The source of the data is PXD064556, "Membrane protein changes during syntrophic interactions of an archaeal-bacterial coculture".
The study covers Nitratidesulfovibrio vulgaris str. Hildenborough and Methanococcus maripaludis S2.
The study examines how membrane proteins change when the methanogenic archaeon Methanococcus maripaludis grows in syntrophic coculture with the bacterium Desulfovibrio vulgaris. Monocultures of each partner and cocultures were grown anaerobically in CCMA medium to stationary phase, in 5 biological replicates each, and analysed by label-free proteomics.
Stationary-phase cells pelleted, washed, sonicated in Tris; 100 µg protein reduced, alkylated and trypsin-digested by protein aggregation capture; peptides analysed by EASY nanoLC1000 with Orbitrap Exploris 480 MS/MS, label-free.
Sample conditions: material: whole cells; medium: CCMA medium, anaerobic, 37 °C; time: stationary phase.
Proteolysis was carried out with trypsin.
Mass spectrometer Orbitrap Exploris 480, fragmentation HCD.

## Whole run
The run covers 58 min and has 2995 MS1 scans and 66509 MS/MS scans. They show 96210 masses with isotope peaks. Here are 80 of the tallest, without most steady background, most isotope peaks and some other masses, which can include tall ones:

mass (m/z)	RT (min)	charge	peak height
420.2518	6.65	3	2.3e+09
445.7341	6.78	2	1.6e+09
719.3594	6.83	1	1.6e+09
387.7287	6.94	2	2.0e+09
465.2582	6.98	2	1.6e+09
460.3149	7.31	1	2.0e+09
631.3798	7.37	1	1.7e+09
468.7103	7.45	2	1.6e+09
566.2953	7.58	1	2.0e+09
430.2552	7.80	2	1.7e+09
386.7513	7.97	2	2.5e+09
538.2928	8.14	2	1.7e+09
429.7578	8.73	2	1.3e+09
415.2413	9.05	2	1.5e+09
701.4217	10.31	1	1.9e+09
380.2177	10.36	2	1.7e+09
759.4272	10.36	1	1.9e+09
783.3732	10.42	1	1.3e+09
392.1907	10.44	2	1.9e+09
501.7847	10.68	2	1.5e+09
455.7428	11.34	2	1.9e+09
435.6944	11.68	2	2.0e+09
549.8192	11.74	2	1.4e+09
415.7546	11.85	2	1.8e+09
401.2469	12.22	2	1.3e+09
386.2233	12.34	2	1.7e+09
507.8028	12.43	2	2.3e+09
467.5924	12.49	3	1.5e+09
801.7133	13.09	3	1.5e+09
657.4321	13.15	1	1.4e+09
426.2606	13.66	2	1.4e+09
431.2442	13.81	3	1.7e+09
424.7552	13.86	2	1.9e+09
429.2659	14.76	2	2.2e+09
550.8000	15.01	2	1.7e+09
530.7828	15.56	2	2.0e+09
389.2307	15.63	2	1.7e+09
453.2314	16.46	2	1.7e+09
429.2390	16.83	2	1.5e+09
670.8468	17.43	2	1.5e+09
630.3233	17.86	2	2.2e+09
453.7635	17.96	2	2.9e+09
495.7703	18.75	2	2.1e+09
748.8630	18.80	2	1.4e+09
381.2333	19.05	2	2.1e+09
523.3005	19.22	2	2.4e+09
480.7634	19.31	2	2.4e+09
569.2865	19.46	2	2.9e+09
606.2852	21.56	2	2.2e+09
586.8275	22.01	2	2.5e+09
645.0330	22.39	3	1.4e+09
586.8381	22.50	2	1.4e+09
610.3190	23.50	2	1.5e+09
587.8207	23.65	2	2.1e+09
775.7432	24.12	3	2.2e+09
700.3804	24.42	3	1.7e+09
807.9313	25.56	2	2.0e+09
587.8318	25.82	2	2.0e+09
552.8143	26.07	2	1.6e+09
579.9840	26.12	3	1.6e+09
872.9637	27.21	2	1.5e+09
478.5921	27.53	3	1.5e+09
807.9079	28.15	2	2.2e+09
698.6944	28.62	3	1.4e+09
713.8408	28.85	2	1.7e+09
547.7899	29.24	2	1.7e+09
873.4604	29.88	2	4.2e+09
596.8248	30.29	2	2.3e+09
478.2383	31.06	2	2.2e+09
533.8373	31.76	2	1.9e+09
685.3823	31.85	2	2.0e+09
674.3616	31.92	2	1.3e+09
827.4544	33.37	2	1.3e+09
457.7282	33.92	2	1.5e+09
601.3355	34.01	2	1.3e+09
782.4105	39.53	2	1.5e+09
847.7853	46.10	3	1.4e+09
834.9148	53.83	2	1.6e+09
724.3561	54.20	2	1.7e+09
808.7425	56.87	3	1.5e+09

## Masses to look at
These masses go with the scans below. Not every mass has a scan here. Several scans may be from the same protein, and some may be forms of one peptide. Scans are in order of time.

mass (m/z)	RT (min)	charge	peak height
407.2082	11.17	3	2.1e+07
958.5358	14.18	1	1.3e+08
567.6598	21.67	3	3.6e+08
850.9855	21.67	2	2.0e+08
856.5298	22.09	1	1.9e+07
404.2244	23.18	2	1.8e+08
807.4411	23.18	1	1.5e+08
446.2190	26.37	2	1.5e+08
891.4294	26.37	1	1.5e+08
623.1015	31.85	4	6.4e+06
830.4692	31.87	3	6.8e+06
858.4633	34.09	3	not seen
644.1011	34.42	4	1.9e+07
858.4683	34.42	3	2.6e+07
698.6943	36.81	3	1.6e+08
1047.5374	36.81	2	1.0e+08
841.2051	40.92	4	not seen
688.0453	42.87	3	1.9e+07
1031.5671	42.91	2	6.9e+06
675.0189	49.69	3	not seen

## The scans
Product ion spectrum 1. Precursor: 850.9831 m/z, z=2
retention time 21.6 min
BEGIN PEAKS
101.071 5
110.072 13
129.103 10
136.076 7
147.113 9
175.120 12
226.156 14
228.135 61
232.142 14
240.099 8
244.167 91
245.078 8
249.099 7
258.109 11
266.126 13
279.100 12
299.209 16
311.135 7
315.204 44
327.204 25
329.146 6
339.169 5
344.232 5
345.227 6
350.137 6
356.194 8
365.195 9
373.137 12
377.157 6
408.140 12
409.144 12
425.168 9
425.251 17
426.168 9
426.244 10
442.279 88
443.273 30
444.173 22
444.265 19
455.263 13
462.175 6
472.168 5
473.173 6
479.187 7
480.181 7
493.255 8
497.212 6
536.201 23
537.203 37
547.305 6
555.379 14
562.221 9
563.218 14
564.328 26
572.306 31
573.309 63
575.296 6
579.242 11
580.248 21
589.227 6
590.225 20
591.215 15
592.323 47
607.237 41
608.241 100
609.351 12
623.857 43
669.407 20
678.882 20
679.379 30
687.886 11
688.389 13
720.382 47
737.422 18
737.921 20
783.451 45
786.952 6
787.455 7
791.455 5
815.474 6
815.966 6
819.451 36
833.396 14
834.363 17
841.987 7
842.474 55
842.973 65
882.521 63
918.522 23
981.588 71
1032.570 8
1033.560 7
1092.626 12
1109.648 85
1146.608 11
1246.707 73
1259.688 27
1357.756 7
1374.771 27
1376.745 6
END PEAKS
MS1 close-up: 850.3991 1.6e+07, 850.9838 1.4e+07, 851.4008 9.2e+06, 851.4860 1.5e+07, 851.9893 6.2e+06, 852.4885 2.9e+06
Peptide candidates:
1. AGVVQHQVVNNLPLGR (99%)
Source protein: Thioredoxin peroxidase (DVU_2247, Q729V1, Nitratidesulfovibrio vulgaris)
Identified fragments: a2 at 101.07; imm. H at 110.07; y1 at 175.12; b3 at 228.14; y2 at 232.14; int QH at 266.13; a4 at 299.21; b4 at 327.20; y3 at 345.23; int VQH at 365.20; y4-NH3 at 425.25; y4 at 442.28; b5 at 455.26; int VQHQ at 493.26; a6 at 564.33; b6-NH3 at 575.30; b6 at 592.32; y11++ at 623.86; y6 at 669.41; b13++ at 678.88; y12-NH3++ at 679.38; y12++ at 687.89; y12++ 13C at 688.39; b7 at 720.38; y13++ at 737.42; y13++ 13C at 737.92; y7 at 783.45; y14++ at 786.95; y14++ 13C at 787.46; a8 at 791.46; y15++ at 815.47; b8 at 819.45; prec-H2O++ at 841.99; prec-NH3++ at 842.47; prec-NH3++ 13C at 842.97; y8 at 882.52; b9 at 918.52; y9 at 981.59; b10 at 1032.57; y10-NH3 at 1092.63; y10 at 1109.65; b11 at 1146.61; y11 at 1246.71; b12 at 1259.69; y12 at 1374.77

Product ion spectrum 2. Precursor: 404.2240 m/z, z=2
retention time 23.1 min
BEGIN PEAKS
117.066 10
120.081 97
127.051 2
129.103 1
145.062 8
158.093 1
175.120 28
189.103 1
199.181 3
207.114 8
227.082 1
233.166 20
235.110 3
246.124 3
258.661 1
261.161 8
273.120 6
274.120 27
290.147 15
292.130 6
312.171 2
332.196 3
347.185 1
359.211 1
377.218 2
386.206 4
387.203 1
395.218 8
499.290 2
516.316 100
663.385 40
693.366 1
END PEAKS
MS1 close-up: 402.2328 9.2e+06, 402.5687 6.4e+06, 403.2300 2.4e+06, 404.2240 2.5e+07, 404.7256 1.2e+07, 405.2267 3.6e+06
Peptide candidates:
1. GSFLIDR (95%)
Source protein: Thioredoxin peroxidase (DVU_2247, Q729V1, Nitratidesulfovibrio vulgaris)
Identified fragments: a2 at 117.07; imm. F at 120.08; b2-H2O at 127.05; b2 at 145.06; y1-NH3 at 158.09; y1 at 175.12; int SF-CO at 207.11; int FL-CO at 233.17; int SF at 235.11; y4++ at 258.66; int FL at 261.16; y2-NH3 at 273.12; b3-H2O at 274.12; y2 at 290.15; b3 at 292.13; y5++ at 332.20; y3-NH3 at 386.21; b4-H2O at 387.20; prec-H2O++ at 395.22; y4-NH3 at 499.29; y4 at 516.32; y5 at 663.39

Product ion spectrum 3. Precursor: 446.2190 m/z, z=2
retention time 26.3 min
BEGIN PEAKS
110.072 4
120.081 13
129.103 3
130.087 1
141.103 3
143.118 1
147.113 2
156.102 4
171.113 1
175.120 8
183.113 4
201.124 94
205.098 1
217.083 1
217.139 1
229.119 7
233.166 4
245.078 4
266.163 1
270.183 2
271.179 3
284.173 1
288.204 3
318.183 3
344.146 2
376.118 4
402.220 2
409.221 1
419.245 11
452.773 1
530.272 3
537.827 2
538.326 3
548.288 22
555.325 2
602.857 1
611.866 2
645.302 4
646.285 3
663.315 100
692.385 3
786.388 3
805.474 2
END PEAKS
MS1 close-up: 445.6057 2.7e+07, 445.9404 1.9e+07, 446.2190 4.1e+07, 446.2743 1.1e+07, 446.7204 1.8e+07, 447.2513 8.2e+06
Peptide candidates:
1. DIDEMLR (99%)
Source protein: Thioredoxin peroxidase (DVU_2247, Q729V1, Nitratidesulfovibrio vulgaris)
Identified fragments: y1 at 175.12; a2 at 201.12; int DE-CO at 217.08; b2 at 229.12; int DE at 245.08; y2-NH3 at 271.18; y2 at 288.20; b3 at 344.15; int DEM at 376.12; y3-NH3 at 402.22; y3 at 419.25; y4-H2O at 530.27; y4 at 548.29; y5-H2O at 645.30; y5-NH3 at 646.29; y5 at 663.32
Probable second peptide in the scan: IFGLVLHTVAHK (3+, m/z 445.61): y1 at 147.11; y2 at 284.17; b3 at 318.18; y5 at 555.33; y6 at 692.39; y7 at 805.47

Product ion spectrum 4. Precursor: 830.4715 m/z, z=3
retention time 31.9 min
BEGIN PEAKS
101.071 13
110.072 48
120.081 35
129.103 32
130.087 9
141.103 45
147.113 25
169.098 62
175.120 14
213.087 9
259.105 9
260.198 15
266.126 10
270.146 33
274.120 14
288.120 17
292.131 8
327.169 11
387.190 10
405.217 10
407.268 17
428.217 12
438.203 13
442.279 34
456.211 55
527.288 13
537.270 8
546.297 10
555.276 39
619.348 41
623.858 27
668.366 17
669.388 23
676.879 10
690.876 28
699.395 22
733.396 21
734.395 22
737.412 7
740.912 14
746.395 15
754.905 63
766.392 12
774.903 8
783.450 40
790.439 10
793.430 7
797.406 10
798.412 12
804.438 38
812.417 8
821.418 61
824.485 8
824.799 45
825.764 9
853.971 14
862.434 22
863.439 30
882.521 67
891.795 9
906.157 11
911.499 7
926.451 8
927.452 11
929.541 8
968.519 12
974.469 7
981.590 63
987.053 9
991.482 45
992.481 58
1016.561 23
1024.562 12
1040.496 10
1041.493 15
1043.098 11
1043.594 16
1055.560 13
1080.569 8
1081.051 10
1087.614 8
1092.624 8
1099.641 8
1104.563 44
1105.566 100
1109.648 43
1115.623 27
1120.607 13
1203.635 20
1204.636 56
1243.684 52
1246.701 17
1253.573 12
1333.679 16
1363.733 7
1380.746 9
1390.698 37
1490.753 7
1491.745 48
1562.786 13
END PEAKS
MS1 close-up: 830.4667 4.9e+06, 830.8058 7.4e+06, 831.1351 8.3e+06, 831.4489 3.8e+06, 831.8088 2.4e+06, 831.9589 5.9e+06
Against scan 1, the neutral mass is about 788.44 Da heavier. Recurring here: that scan's y1, y4, y7, y8, y9, y10, y11 and y11++. Moved by the same mass: that scan's b3 to 1016.56 (b10 here), b4 to 1115.62 (b11 here), b5 to 1243.68 (b12 here), b6 to 1380.75 (b13 here).
Peptide candidates:
1. GSFLIDRAGVVQHQVVNNLPLGR (99%)
Source protein: Thioredoxin peroxidase (DVU_2247, Q729V1, Nitratidesulfovibrio vulgaris)
Identified fragments: imm. Q at 101.07; imm. H at 110.07; imm. F at 120.08; y1 at 175.12; b3-H2O at 274.12; b3 at 292.13; b4 at 405.22; y4 at 442.28; y11++ at 623.86; b13++ at 690.88; b14-NH3++ at 746.40; b14++ at 754.91; y7 at 783.45; b15++ at 804.44; prec-NH3+++ at 824.80; b16++ at 853.97; y8 at 882.52; y9 at 981.59; b10 at 1016.56; b19++ at 1024.56; y19++ at 1043.10; y19++ 13C at 1043.59; y10-NH3 at 1092.62; y20++ at 1099.64; y10 at 1109.65; b11 at 1115.62; b12 at 1243.68; y11 at 1246.70; b13 at 1380.75

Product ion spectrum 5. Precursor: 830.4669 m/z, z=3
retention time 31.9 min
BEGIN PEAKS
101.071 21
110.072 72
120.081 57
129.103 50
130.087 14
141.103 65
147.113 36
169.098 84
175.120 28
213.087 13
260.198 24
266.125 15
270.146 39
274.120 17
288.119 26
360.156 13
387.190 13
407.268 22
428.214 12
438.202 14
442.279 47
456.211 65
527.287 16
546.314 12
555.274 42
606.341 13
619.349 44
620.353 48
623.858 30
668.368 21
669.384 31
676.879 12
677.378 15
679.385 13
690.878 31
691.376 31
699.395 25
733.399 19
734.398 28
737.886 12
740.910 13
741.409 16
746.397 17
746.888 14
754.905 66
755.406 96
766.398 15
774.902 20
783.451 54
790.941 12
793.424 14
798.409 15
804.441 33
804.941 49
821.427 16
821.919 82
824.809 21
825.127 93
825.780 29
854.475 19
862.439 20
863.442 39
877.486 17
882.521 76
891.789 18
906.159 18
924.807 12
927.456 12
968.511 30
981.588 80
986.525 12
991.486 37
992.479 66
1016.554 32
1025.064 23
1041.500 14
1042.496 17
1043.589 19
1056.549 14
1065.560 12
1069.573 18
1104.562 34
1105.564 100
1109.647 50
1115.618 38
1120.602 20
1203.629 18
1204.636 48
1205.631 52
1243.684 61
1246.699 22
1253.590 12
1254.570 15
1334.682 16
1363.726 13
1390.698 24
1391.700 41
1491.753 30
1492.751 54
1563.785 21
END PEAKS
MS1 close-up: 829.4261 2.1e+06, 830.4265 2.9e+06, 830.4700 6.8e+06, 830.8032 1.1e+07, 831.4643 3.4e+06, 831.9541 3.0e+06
The same precursor as scan 4 and at about the same time. Shared peaks include scan 4's y1, y4, y7, y8, y9, y10, y11 and y11++.
Peptide candidates:
1. GSFLIDRAGVVQHQVVNNLPLGR (90%)
Source protein: Thioredoxin peroxidase (DVU_2247, Q729V1, Nitratidesulfovibrio vulgaris)
Identified fragments: imm. Q at 101.07; imm. H at 110.07; imm. F at 120.08; y1 at 175.12; b3-H2O at 274.12; y4 at 442.28; y11++ at 623.86; b13++ at 690.88; b13++ 13C at 691.38; b14-NH3++ at 746.40; b14++ at 754.91; b14++ 13C at 755.41; y7 at 783.45; b15++ at 804.44; b15++ 13C at 804.94; y8 at 882.52; y9 at 981.59; b10 at 1016.55; y10 at 1109.65; b11 at 1115.62; b12 at 1243.68; y11 at 1246.70; b13-NH3 at 1363.73

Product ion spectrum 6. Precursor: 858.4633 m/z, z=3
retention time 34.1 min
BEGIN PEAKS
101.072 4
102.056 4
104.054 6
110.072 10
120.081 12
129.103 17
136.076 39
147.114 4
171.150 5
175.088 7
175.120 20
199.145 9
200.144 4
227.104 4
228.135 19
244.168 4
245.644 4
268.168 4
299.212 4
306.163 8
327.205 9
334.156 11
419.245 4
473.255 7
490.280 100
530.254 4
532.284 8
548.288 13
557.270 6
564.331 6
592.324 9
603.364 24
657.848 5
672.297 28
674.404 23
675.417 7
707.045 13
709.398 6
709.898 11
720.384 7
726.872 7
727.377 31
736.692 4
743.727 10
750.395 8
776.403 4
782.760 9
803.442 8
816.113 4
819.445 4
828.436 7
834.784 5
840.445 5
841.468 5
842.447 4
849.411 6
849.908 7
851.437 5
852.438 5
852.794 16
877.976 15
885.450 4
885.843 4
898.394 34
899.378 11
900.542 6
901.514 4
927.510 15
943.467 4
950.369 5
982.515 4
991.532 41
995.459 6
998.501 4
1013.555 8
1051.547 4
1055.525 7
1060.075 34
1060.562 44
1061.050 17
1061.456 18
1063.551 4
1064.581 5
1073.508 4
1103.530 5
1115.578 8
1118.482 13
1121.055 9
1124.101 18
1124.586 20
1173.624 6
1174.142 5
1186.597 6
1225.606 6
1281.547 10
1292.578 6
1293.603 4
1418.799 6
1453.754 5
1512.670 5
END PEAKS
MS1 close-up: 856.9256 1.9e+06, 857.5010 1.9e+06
Against scan 1, the neutral mass is about 872.42 Da heavier. The peaks in common include scan 1's b3, b4, b6, b7, b8 and y1. Shifted by that mass, divided by the ion's charge: scan 1's y11++ to 1060.08 (y18++ here), y12++ to 1124.10 (y19++ here), y13++ to 1173.62 (y20++ here).
Peptide candidates:
1. AGVVQHQVVNNLPLGRDIDEMLR (99%)
Source protein: Thioredoxin peroxidase (DVU_2247, Q729V1, Nitratidesulfovibrio vulgaris)
Identified fragments: a2 at 101.07; imm. E at 102.06; imm. M at 104.05; imm. H at 110.07; y1 at 175.12; a3 at 200.14; b3 at 228.14; int PLG at 268.17; a4 at 299.21; b4 at 327.21; y3 at 419.25; y4 at 548.29; a6 at 564.33; b6 at 592.32; y11++ at 657.85; b7 at 720.38; y6 at 776.40; y20+++ at 782.76; b8 at 819.45; y14++ at 828.44; y22+++ at 834.78; prec-NH3+++ at 852.79; y15++ at 877.98; y16++ at 927.51; y17-H2O++ at 982.52; y17++ at 991.53; b19++ at 1013.56; y18-NH3++ at 1051.55; y18++ at 1060.08; y19-NH3++ at 1115.58; y19++ at 1124.10; y20++ at 1173.62

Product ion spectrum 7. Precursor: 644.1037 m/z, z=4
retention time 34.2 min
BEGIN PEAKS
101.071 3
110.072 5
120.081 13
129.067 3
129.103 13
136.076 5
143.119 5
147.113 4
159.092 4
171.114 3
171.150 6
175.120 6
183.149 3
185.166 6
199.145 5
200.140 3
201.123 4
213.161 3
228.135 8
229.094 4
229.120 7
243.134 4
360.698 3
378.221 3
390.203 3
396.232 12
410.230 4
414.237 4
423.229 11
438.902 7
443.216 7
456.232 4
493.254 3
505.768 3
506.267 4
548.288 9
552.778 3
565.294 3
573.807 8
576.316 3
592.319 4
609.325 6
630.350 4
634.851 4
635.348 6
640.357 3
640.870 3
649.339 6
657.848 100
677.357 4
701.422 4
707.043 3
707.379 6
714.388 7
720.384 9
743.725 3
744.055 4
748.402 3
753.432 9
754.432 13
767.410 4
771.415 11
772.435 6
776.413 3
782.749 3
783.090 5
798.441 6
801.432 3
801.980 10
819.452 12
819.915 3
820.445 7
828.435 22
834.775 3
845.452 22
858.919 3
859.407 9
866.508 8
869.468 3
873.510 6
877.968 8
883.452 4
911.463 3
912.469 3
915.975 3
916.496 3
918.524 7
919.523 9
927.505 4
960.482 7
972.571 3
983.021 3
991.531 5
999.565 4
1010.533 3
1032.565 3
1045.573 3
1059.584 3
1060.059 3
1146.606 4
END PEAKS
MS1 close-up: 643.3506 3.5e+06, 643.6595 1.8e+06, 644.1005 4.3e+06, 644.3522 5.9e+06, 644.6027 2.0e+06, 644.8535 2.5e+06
Same neutral mass as scan 6, at another charge and at about the same time. Recurring here: scan 6's y11++, y14++, y15++, y16++, y17++, y18++, y20+++ and y22+++.
Peptide candidates:
1. AGVVQHQVVNNLPLGRDIDEMLR (99%)
Source protein: Thioredoxin peroxidase (DVU_2247, Q729V1, Nitratidesulfovibrio vulgaris)
Identified fragments: a2 at 101.07; imm. H at 110.07; b2 at 129.07; int LG-CO at 143.12; int LG at 171.11; int VV-CO at 171.15; y1 at 175.12; int VV at 199.15; a3 at 200.14; int DI-CO at 201.12; b3 at 228.14; int NN at 229.09; int DI at 229.12; b7++ at 360.70; b8++ at 410.23; y11+++ at 438.90; int VQHQ at 493.25; y4 at 548.29; y9++ at 552.78; b11-NH3++ at 565.29; b11++ at 573.81; b6 at 592.32; y10++ at 609.33; b12++ at 630.35; y11-NH3++ at 649.34; y11++ at 657.85; y18+++ at 707.04; y18+++ 13C at 707.38; y12++ at 714.39; b7 at 720.38; y13++ at 771.42; y20+++ at 782.75; y20+++ 13C at 783.09; b8-H2O at 801.43; b8 at 819.45; y14-NH3++ at 819.92; y14++ at 828.44; y22+++ at 834.78; y15++ at 877.97; b9 at 918.52; y16++ at 927.51; y17-NH3++ at 983.02; y17++ at 991.53; b10 at 1032.57; y18++ at 1060.06; b11 at 1146.61

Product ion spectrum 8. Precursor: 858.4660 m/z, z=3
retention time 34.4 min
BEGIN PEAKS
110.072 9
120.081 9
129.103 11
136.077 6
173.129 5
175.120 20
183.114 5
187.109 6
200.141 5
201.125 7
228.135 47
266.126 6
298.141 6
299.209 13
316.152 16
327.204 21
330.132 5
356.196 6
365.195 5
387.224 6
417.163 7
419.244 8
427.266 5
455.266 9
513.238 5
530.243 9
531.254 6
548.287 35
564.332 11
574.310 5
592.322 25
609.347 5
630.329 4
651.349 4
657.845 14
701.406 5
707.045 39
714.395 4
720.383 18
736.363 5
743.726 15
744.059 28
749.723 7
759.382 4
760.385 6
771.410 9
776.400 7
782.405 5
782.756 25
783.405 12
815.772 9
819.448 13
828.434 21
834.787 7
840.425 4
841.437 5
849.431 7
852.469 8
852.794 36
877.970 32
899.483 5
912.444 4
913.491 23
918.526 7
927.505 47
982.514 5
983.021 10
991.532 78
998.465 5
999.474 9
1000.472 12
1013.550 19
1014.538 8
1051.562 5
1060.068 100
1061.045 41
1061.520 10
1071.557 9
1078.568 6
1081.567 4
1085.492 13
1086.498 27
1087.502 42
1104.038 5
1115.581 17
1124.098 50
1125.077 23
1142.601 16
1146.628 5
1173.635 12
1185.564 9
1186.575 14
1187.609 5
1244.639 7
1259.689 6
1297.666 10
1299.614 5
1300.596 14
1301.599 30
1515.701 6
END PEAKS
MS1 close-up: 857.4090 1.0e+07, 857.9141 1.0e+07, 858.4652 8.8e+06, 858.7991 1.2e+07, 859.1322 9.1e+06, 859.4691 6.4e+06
Same precursor as scan 6 and at about the same time. Recurring here: scan 6's y15++, y16++, y17++, y18++, y19++, y20++, y20+++ and y22+++.
Peptide candidates:
1. AGVVQHQVVNNLPLGRDIDEMLR (99%)
Source protein: Thioredoxin peroxidase (DVU_2247, Q729V1, Nitratidesulfovibrio vulgaris)
Identified fragments: imm. H at 110.07; y1 at 175.12; a3 at 200.14; b3 at 228.14; int QH at 266.13; a4 at 299.21; b4 at 327.20; int VQH at 365.20; y3 at 419.24; a5 at 427.27; b5 at 455.27; y4-NH3 at 531.25; y4 at 548.29; b6-H2O at 574.31; b6 at 592.32; y11++ at 657.85; y12++ at 714.40; b7 at 720.38; y6-NH3 at 759.38; y13++ at 771.41; y6 at 776.40; y20+++ at 782.76; y21+++ at 815.77; b8 at 819.45; y14++ at 828.43; y22+++ at 834.79; prec-H2O+++ at 852.47; prec-NH3+++ at 852.79; y15++ at 877.97; b17++ at 899.48; b9 at 918.53; y16++ at 927.51; y17-H2O++ at 982.51; y17-NH3++ at 983.02; y17++ at 991.53; b19++ at 1013.55; b10-H2O at 1014.54; y18-NH3++ at 1051.56; y18++ at 1060.07; y19-NH3++ at 1115.58; y19++ at 1124.10; y20++ at 1173.64; b12 at 1259.69; y11-NH3 at 1297.67
Probable second peptide in the scan: ISDVDVSSEMTEFVR (2+, m/z 857.41): b2 at 201.13; b3 at 316.15; y5 at 651.35; y8 at 998.47; y9 at 1085.49

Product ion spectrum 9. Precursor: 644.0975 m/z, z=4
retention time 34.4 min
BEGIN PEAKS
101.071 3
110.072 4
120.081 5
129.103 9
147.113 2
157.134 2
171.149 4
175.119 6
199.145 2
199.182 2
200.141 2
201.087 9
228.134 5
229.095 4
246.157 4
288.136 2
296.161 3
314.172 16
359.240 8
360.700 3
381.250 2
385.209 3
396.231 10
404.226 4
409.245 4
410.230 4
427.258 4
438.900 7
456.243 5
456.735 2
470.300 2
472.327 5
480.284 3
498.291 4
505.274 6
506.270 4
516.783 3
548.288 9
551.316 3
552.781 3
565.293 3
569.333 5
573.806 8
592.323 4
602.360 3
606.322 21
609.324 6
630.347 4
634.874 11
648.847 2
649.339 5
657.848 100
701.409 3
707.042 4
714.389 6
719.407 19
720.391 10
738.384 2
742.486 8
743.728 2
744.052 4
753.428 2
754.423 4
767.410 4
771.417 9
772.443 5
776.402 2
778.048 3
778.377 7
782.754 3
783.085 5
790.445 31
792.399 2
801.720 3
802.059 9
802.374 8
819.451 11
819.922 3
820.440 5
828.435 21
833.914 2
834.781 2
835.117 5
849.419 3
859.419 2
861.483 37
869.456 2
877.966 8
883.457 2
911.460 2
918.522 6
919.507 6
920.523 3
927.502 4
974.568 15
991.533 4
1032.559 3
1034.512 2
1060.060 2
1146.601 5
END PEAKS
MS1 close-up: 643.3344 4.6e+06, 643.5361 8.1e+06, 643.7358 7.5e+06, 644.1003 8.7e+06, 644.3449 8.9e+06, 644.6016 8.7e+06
The same neutral mass as scan 6, in a different charge state and at about the same time. Shared peaks include scan 6's y11++, y14++, y15++, y16++, y17++, y18++, y20+++ and y22+++.
Peptide candidates:
1. AGVVQHQVVNNLPLGRDIDEMLR (99%)
Source protein: Thioredoxin peroxidase (DVU_2247, Q729V1, Nitratidesulfovibrio vulgaris)
Identified fragments: a2 at 101.07; imm. H at 110.07; int VV-CO at 171.15; y1 at 175.12; int VV at 199.15; a3 at 200.14; b3 at 228.13; int NN at 229.10; int LPLG at 381.25; b8++ at 410.23; y11+++ at 438.90; b10++ at 516.78; y4 at 548.29; y9++ at 552.78; b11-NH3++ at 565.29; b11++ at 573.81; b6 at 592.32; y10++ at 609.32; b12++ at 630.35; y11-H2O++ at 648.85; y11-NH3++ at 649.34; y11++ at 657.85; y18+++ at 707.04; y12++ at 714.39; b7 at 720.39; y13++ at 771.42; y6 at 776.40; y20+++ at 782.75; y20+++ 13C at 783.09; b8 at 819.45; y14-NH3++ at 819.92; y14++ at 828.44; y22+++ at 834.78; y22+++ 13C at 835.12; y15-NH3++ at 869.46; y15++ at 877.97; b9 at 918.52; y16++ at 927.50; y17++ at 991.53; b10 at 1032.56; y18++ at 1060.06; b11 at 1146.60
Probable second peptide in the scan: EALLAALTTGATR (2+, m/z 644.37): b2 at 201.09; b3 at 314.17; y4 at 404.23; b4 at 427.26; b5 at 498.29; y5 at 505.27; b6 at 569.33; y6 at 606.32; y7 at 719.41; y8 at 790.45; y9 at 861.48; y10 at 974.57

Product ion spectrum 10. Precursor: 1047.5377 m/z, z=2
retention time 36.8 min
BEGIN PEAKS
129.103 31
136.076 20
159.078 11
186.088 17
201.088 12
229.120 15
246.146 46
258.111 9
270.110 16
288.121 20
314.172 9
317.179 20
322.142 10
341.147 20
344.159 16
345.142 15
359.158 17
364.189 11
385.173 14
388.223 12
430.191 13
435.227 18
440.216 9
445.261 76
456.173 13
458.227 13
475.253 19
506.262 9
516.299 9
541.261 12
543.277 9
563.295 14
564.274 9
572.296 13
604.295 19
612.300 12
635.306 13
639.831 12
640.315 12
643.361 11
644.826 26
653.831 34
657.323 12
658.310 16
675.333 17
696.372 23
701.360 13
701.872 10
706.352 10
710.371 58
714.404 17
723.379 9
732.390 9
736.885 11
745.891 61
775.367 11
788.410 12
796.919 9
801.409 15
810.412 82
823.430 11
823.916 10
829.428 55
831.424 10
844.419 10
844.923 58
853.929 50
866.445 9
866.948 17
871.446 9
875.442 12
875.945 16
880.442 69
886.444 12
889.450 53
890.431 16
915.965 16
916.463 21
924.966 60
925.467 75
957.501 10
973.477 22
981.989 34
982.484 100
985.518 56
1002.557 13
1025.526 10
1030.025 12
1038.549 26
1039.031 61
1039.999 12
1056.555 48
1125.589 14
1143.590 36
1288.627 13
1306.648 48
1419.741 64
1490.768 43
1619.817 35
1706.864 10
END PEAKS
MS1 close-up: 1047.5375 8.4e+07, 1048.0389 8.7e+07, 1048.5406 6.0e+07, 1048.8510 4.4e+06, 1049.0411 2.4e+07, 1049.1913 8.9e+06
Peptide candidates:
1. KGMKPTADGVASYLAESAANL (99%)
Source protein: Thioredoxin peroxidase (DVU_2247, Q729V1, Nitratidesulfovibrio vulgaris)
Identified fragments: imm. Y at 136.08; int AS at 159.08; int AN at 186.09; int AE at 201.09; y2-NH3 at 229.12; y2 at 246.15; int TAD-H2O at 270.11; int TAD at 288.12; int LAE at 314.17; int ASY at 322.14; int SAAN at 344.16; int TADG at 345.14; int AESA at 359.16; int SYL at 364.19; int PTAD at 385.17; y4 at 388.22; int ASYL at 435.23; b4 at 445.26; y5-NH3 at 458.23; y5 at 475.25; int PTADGV at 541.26; b12-H2O++ at 563.30; b12++ at 572.30; y6 at 604.30; b6 at 643.36; b13-H2O++ at 644.83; b13++ at 653.83; y7-H2O at 657.32; y7-NH3 at 658.31; y7 at 675.33; b14-H2O++ at 701.36; b14++ at 710.37; b7 at 714.40; b15-H2O++ at 736.89; b15++ at 745.89; y8 at 788.41; b16-H2O++ at 801.41; b16++ at 810.41; b8 at 829.43; b17-H2O++ at 844.92; b17++ at 853.93; b18-H2O++ at 880.44; b9 at 886.44; b18++ at 889.45; b19-H2O++ at 915.97; b19-H2O++ 13C at 916.46; b19++ at 924.97; b19++ 13C at 925.47; b20-NH3++ at 973.48; b20++ at 981.99; b10 at 985.52; b11-H2O at 1038.55; prec-NH3++ at 1039.03; b11 at 1056.56; b12-H2O at 1125.59; b12 at 1143.59; b13 at 1306.65; b14 at 1419.74; b15 at 1490.77; b16 at 1619.82; b17 at 1706.86

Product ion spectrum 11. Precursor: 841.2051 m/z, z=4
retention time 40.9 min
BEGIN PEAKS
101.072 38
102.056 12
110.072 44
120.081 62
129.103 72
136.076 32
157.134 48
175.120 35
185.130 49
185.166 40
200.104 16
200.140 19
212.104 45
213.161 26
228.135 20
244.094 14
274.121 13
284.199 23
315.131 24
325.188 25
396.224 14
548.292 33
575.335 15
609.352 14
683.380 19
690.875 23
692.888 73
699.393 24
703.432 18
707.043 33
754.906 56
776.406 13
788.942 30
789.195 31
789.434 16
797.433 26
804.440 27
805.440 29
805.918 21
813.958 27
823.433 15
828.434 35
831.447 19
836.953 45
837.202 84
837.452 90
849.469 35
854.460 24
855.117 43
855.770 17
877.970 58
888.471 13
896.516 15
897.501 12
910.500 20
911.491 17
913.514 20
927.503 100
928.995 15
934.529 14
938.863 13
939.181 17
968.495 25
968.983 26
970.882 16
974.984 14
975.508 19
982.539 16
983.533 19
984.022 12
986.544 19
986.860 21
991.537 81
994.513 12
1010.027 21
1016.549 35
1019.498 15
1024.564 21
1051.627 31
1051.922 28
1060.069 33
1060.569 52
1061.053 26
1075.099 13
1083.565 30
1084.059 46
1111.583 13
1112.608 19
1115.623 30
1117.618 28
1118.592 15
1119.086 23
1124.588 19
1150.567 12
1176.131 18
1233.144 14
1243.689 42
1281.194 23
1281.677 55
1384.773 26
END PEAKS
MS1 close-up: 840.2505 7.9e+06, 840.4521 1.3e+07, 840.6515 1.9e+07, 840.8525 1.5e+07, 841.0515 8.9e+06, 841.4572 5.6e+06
Against scan 7, this peptide measures about 788.41 Da heavier. Recurring here: scan 7's y1, y4, y14++, y15++, y16++, y17++, y18++ and y18+++. Moved by the same mass, divided by the ion's charge: that scan's b3 to 1016.55 (b10 here), b7++ to 754.91 (b14++ here), b8++ to 804.44 (b15++ here), b12++ to 1024.56 (b19++ here).
Peptide candidates:
1. GSFLIDRAGVVQHQVVNNLPLGRDIDEMLR (90%)
Source protein: Thioredoxin peroxidase (DVU_2247, Q729V1, Nitratidesulfovibrio vulgaris)
Identified fragments: imm. Q at 101.07; imm. E at 102.06; imm. H at 110.07; imm. F at 120.08; y1 at 175.12; int AGV at 228.14; b3-H2O at 274.12; int NLP at 325.19; y4 at 548.29; b19+++ at 683.38; b13++ at 690.88; y18+++ at 707.04; b14++ at 754.91; y6 at 776.41; b7 at 789.43; b15++ at 804.44; y14++ at 828.43; prec-NH3++++ at 836.95; prec-NH3++++ 13C at 837.20; prec-NH3++++ 13C2 at 837.45; y15++ at 877.97; y24+++ at 910.50; y16++ at 927.50; b26+++ at 938.86; y17-H2O++ at 982.54; y26+++ at 986.54; y17++ at 991.54; b10 at 1016.55; b19++ at 1024.56; y18++ at 1060.07; y18++ 13C at 1060.57; b11 at 1115.62; b12 at 1243.69
Probable second peptide in the scan: IVLETEKLLNSDALKAEIPAVGEDIKVMGLR (4+, m/z 841.99): b2 at 213.16; y5 at 575.34; y6 at 703.43; y10 at 1117.62; y13 at 1384.77

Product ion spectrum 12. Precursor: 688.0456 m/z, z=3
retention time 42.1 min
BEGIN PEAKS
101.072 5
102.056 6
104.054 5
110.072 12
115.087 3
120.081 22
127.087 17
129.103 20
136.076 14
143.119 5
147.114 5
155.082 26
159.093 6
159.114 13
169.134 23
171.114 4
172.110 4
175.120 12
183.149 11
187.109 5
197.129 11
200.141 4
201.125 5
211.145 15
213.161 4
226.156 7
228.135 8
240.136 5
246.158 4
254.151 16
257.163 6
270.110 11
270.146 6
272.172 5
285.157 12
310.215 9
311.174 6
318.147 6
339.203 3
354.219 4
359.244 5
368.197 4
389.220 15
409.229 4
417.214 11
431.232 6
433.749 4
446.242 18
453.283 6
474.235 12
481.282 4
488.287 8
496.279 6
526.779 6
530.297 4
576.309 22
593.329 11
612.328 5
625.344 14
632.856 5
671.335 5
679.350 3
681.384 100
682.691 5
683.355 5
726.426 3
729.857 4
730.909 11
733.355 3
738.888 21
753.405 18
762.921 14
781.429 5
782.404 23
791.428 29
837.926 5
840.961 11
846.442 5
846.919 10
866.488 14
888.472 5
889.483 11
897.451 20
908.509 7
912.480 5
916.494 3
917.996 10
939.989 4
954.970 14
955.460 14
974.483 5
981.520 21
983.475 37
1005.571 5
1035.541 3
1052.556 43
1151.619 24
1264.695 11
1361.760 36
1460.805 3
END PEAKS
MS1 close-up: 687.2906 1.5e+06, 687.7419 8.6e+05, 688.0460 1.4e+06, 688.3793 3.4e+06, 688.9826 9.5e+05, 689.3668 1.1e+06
Peptide candidates:
1. GGIGPVGYPLVADIQHELAR (99%)
Source protein: Thioredoxin peroxidase (DVU_2247, Q729V1, Nitratidesulfovibrio vulgaris)
Identified fragments: imm. Q at 101.07; imm. E at 102.06; imm. H at 110.07; int GP-CO at 127.09; imm. Y at 136.08; int GI-CO at 143.12; int GP at 155.08; int PV-CO at 169.13; int GI at 171.11; y1 at 175.12; int PL-CO at 183.15; int PV at 197.13; a3 at 200.14; int PL at 211.15; int LV at 213.16; b3 at 228.14; y2 at 246.16; int GPV at 254.15; a4 at 257.16; b4 at 285.16; int PLV at 310.22; int GPVG at 311.17; int GYP at 318.15; y3 at 359.24; y6-H2O++ at 368.20; int PVGY at 417.21; int GYPL at 431.23; y7++ at 433.75; a6 at 453.28; b6 at 481.28; y4 at 488.29; int PLVAD at 496.28; y9++ at 526.78; y10++ at 576.31; y5 at 625.34; y11++ at 632.86; y12++ at 681.38; b8-H2O at 683.36; y6 at 753.41; y13++ at 762.92; y14++ at 791.43; y15++ at 840.96; y7 at 866.49; y16++ at 889.48; y17++ at 918.00; y8 at 981.52; y9-NH3 at 1035.54; y9 at 1052.56; y10 at 1151.62; y11 at 1264.70; y12 at 1361.76

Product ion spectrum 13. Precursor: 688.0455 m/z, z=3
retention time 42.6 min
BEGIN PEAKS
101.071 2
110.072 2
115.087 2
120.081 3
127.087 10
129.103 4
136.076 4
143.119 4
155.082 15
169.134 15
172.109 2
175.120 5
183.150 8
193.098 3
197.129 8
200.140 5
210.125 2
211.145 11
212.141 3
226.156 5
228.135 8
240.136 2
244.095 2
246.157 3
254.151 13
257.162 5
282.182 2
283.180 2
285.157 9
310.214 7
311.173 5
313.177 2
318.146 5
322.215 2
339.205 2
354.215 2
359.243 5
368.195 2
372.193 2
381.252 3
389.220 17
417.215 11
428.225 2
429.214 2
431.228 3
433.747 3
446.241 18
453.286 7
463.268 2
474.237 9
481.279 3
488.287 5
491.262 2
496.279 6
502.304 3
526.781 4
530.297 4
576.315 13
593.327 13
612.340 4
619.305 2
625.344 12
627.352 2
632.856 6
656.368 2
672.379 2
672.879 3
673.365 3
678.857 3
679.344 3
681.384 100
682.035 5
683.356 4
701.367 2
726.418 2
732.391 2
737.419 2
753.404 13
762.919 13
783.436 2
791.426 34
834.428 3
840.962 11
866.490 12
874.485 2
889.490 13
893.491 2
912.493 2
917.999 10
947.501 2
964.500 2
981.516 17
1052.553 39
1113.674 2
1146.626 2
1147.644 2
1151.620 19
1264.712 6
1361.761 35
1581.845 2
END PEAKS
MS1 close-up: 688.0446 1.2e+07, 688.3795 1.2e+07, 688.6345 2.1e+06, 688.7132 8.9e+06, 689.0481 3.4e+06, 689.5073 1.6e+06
Same precursor as scan 12. Shared peaks include scan 12's y11++, y12, y12++, y13++, y14++, y15++, y16++ and y17++.
Peptide candidates:
1. GGIGPVGYPLVADIQHELAR (99%)
Source protein: Thioredoxin peroxidase (DVU_2247, Q729V1, Nitratidesulfovibrio vulgaris)
Identified fragments: imm. Q at 101.07; imm. H at 110.07; int GP-CO at 127.09; imm. Y at 136.08; int GP at 155.08; int PV-CO at 169.13; y1 at 175.12; int PL-CO at 183.15; int PV at 197.13; a3 at 200.14; b3-H2O at 210.13; int PL at 211.15; b3 at 228.14; y2 at 246.16; int GPV at 254.15; a4 at 257.16; b4 at 285.16; int PLV at 310.21; int GPVG at 311.17; y5++ at 313.18; int GYP at 318.15; y3 at 359.24; int PLVA at 381.25; int PVGY at 417.22; int GYPL at 431.23; y7++ at 433.75; a6 at 453.29; b6-H2O at 463.27; b6 at 481.28; y4 at 488.29; y8++ at 491.26; int PLVAD at 496.28; y9++ at 526.78; y10++ at 576.32; y5 at 625.34; int PVGYPL at 627.35; y11++ at 632.86; y12-H2O++ at 672.38; y12++ at 681.38; prec-H2O+++ at 682.04; b8-H2O at 683.36; b8 at 701.37; y6 at 753.40; y13++ at 762.92; y14++ at 791.43; y15++ at 840.96; y7 at 866.49; y16++ at 889.49; b10-H2O at 893.49; y17++ at 918.00; y8 at 981.52; y9 at 1052.55; y10 at 1151.62; y11 at 1264.71; y12 at 1361.76; y14 at 1581.85

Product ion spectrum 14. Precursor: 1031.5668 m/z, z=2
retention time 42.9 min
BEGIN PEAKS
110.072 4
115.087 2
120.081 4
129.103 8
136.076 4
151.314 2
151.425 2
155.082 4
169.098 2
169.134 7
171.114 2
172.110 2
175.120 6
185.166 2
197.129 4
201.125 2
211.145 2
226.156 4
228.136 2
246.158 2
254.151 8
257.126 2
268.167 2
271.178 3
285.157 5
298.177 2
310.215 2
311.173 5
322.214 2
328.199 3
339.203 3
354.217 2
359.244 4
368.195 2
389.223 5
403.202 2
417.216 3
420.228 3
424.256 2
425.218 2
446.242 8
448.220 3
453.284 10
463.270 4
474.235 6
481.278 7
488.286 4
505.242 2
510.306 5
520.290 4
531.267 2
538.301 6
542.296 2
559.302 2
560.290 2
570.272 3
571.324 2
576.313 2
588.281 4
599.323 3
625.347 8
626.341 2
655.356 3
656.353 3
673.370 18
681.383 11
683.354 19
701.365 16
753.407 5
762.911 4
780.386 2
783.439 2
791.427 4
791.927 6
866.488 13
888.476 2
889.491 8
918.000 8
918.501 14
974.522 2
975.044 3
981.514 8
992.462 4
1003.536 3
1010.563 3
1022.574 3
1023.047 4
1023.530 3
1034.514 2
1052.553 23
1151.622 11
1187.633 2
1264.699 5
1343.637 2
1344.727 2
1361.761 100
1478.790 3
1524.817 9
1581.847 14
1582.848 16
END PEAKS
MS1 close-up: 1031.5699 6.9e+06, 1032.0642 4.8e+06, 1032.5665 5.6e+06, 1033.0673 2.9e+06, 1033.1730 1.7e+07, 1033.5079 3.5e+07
Same neutral mass as scan 12, at another charge. The peaks in common include scan 12's y10++, y11, y12, y12++, y13++, y14++, y16++ and y17++.
Peptide candidates:
1. GGIGPVGYPLVADIQHELAR (99%)
Source protein: Thioredoxin peroxidase (DVU_2247, Q729V1, Nitratidesulfovibrio vulgaris)
Identified fragments: imm. H at 110.07; imm. Y at 136.08; int GP at 155.08; int PV-CO at 169.13; int GI at 171.11; y1 at 175.12; int PV at 197.13; int PL at 211.15; b3 at 228.14; y2 at 246.16; int GPV at 254.15; int IGP at 268.17; b4 at 285.16; int PLV at 310.22; int GPVG at 311.17; y3 at 359.24; int PVGY at 417.22; a6 at 453.28; b6-H2O at 463.27; b6 at 481.28; y4 at 488.29; a7 at 510.31; b7-H2O at 520.29; b7 at 538.30; y10++ at 576.31; y5 at 625.35; a8 at 673.37; y12++ at 681.38; b8-H2O at 683.35; b8 at 701.37; y6 at 753.41; y13++ at 762.91; y14++ at 791.43; y14++ 13C at 791.93; y7 at 866.49; y16++ at 889.49; y17++ at 918.00; y17++ 13C at 918.50; y8 at 981.51; b11 at 1010.56; prec-NH3++ at 1023.05; y9 at 1052.55; y10 at 1151.62; y11 at 1264.70; y12-NH3 at 1344.73; y12 at 1361.76; y13 at 1524.82; y14 at 1581.85; y14 13C at 1582.85

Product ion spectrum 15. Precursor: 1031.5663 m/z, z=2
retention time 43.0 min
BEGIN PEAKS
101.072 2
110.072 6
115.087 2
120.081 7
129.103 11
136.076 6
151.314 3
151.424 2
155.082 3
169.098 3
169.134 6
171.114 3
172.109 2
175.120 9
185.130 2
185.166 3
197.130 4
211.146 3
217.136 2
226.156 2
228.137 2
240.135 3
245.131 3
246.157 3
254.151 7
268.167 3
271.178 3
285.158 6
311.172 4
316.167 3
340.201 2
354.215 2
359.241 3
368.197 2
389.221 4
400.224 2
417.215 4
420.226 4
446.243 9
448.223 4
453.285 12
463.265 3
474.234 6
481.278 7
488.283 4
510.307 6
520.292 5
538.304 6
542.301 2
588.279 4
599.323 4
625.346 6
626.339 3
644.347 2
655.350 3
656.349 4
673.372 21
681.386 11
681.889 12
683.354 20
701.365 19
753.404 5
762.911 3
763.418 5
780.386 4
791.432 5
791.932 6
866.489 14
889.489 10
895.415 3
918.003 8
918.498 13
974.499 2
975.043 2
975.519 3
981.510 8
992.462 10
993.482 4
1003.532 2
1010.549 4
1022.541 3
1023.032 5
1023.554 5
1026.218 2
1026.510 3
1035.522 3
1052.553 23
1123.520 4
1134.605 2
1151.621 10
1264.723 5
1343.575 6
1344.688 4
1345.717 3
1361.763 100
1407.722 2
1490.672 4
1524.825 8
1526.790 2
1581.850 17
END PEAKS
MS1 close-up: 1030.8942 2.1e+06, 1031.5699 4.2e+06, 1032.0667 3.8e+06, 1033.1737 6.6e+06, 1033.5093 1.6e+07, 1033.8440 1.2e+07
Same precursor as scan 14 and at about the same time. Recurring here: scan 14's y12, y12++, y13, y13++, y14, y14++, y16++ and y17++.
Peptide candidates:
1. GGIGPVGYPLVADIQHELAR (99%)
Source protein: Thioredoxin peroxidase (DVU_2247, Q729V1, Nitratidesulfovibrio vulgaris)
Identified fragments: imm. Q at 101.07; imm. H at 110.07; imm. Y at 136.08; int GP at 155.08; int PV-CO at 169.13; int GI at 171.11; y1 at 175.12; int LA at 185.13; int PV at 197.13; int PL at 211.15; b3 at 228.14; y2 at 246.16; int GPV at 254.15; int IGP at 268.17; b4 at 285.16; int GPVG at 311.17; y3 at 359.24; int PVGY at 417.22; a6 at 453.29; b6-H2O at 463.27; b6 at 481.28; y4 at 488.28; a7 at 510.31; b7-H2O at 520.29; b7 at 538.30; y5 at 625.35; a8 at 673.37; y12++ at 681.39; y12++ 13C at 681.89; b8-H2O at 683.35; b8 at 701.37; y6 at 753.40; y13++ at 762.91; y13++ 13C at 763.42; y14++ at 791.43; y14++ 13C at 791.93; y7 at 866.49; y16++ at 889.49; y17++ at 918.00; y17++ 13C at 918.50; y8 at 981.51; y9-NH3 at 1035.52; y9 at 1052.55; y10-NH3 at 1134.61; y10 at 1151.62; y11 at 1264.72; y12 at 1361.76; y13 at 1524.83; y14 at 1581.85

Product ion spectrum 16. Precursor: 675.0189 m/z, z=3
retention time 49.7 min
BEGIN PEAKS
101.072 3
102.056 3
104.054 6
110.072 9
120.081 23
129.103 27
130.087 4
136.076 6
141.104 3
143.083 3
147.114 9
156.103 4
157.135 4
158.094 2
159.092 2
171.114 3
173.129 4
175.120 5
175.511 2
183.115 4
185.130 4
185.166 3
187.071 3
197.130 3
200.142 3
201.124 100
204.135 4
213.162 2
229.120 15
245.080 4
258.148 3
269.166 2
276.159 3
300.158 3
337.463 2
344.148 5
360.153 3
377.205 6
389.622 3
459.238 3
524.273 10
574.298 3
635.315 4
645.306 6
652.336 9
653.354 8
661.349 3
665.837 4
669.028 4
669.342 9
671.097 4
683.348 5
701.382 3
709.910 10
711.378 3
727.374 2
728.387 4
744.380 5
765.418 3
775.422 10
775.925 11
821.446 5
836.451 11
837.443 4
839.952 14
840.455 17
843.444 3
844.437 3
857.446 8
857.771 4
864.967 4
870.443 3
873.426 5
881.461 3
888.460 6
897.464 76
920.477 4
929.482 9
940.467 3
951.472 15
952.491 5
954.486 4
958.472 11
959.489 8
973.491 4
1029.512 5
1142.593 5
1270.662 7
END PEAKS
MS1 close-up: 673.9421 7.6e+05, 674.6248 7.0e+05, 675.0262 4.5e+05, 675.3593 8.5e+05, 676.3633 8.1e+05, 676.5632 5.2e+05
Peptide candidates:
1. DIDEMLRVVDALQFTEK picked at isotope +1 (99%)
Source protein: Thioredoxin peroxidase (DVU_2247, Q729V1, Nitratidesulfovibrio vulgaris)
Identified fragments: imm. Q at 101.07; imm. E at 102.06; imm. M at 104.05; imm. F at 120.08; y1-H2O at 129.10; y1-NH3 at 130.09; y1 at 147.11; int AL-CO at 157.14; int AL at 185.13; int DA at 187.07; a2 at 201.12; b2 at 229.12; int DE at 245.08; y2-H2O at 258.15; y2 at 276.16; int DAL at 300.16; b3 at 344.15; y3 at 377.21; y4 at 524.27; y5-NH3 at 635.32; y5 at 652.34; y11++ at 653.35; y12-NH3++ at 701.38; y12++ at 709.91; y6 at 765.42; y13++ at 775.42; y13++ 13C at 775.93; y7 at 836.45; y14++ at 839.95; y14++ 13C at 840.46; b7 at 873.43; y15-H2O++ at 888.46; y15++ at 897.46; y8 at 951.47; b8-H2O at 954.49

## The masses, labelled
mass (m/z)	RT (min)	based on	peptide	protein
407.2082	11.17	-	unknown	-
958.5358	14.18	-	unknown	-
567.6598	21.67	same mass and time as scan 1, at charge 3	AGVVQHQVVNNLPLGR	Thioredoxin peroxidase (Q729V1)
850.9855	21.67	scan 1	AGVVQHQVVNNLPLGR	Thioredoxin peroxidase (Q729V1)
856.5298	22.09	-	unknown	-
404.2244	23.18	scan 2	GSFLIDR	Thioredoxin peroxidase (Q729V1)
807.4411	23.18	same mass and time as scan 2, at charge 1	GSFLIDR	Thioredoxin peroxidase (Q729V1)
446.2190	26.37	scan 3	DIDEMLR	Thioredoxin peroxidase (Q729V1)
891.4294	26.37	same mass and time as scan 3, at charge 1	DIDEMLR	Thioredoxin peroxidase (Q729V1)
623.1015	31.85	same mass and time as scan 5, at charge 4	GSFLIDRAGVVQHQVVNNLPLGR	Thioredoxin peroxidase (Q729V1)
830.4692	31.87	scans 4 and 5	GSFLIDRAGVVQHQVVNNLPLGR	Thioredoxin peroxidase (Q729V1)
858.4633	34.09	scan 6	AGVVQHQVVNNLPLGRDIDEMLR	Thioredoxin peroxidase (Q729V1)
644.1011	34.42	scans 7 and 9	AGVVQHQVVNNLPLGRDIDEMLR	Thioredoxin peroxidase (Q729V1)
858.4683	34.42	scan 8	AGVVQHQVVNNLPLGRDIDEMLR	Thioredoxin peroxidase (Q729V1)
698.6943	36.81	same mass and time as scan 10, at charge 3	KGMKPTADGVASYLAESAANL	Thioredoxin peroxidase (Q729V1)
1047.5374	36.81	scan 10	KGMKPTADGVASYLAESAANL	Thioredoxin peroxidase (Q729V1)
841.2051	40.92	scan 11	GSFLIDRAGVVQHQVVNNLPLGRDIDEMLR	Thioredoxin peroxidase (Q729V1)
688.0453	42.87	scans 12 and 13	GGIGPVGYPLVADIQHELAR	Thioredoxin peroxidase (Q729V1)
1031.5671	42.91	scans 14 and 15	GGIGPVGYPLVADIQHELAR	Thioredoxin peroxidase (Q729V1)
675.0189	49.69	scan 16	DIDEMLRVVDALQFTEK picked at isotope +1	Thioredoxin peroxidase (Q729V1)

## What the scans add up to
- Scans 1, 2, 3, 4, 5, 6, 7, 8, 9, 10, 11, 12, 13, 14, 15 and 16: 9 peptides of Thioredoxin peroxidase (DVU_2247, Q729V1, Nitratidesulfovibrio vulgaris). These scans cover residues 98-117, 131-170 and 184-204 of its 204 residues.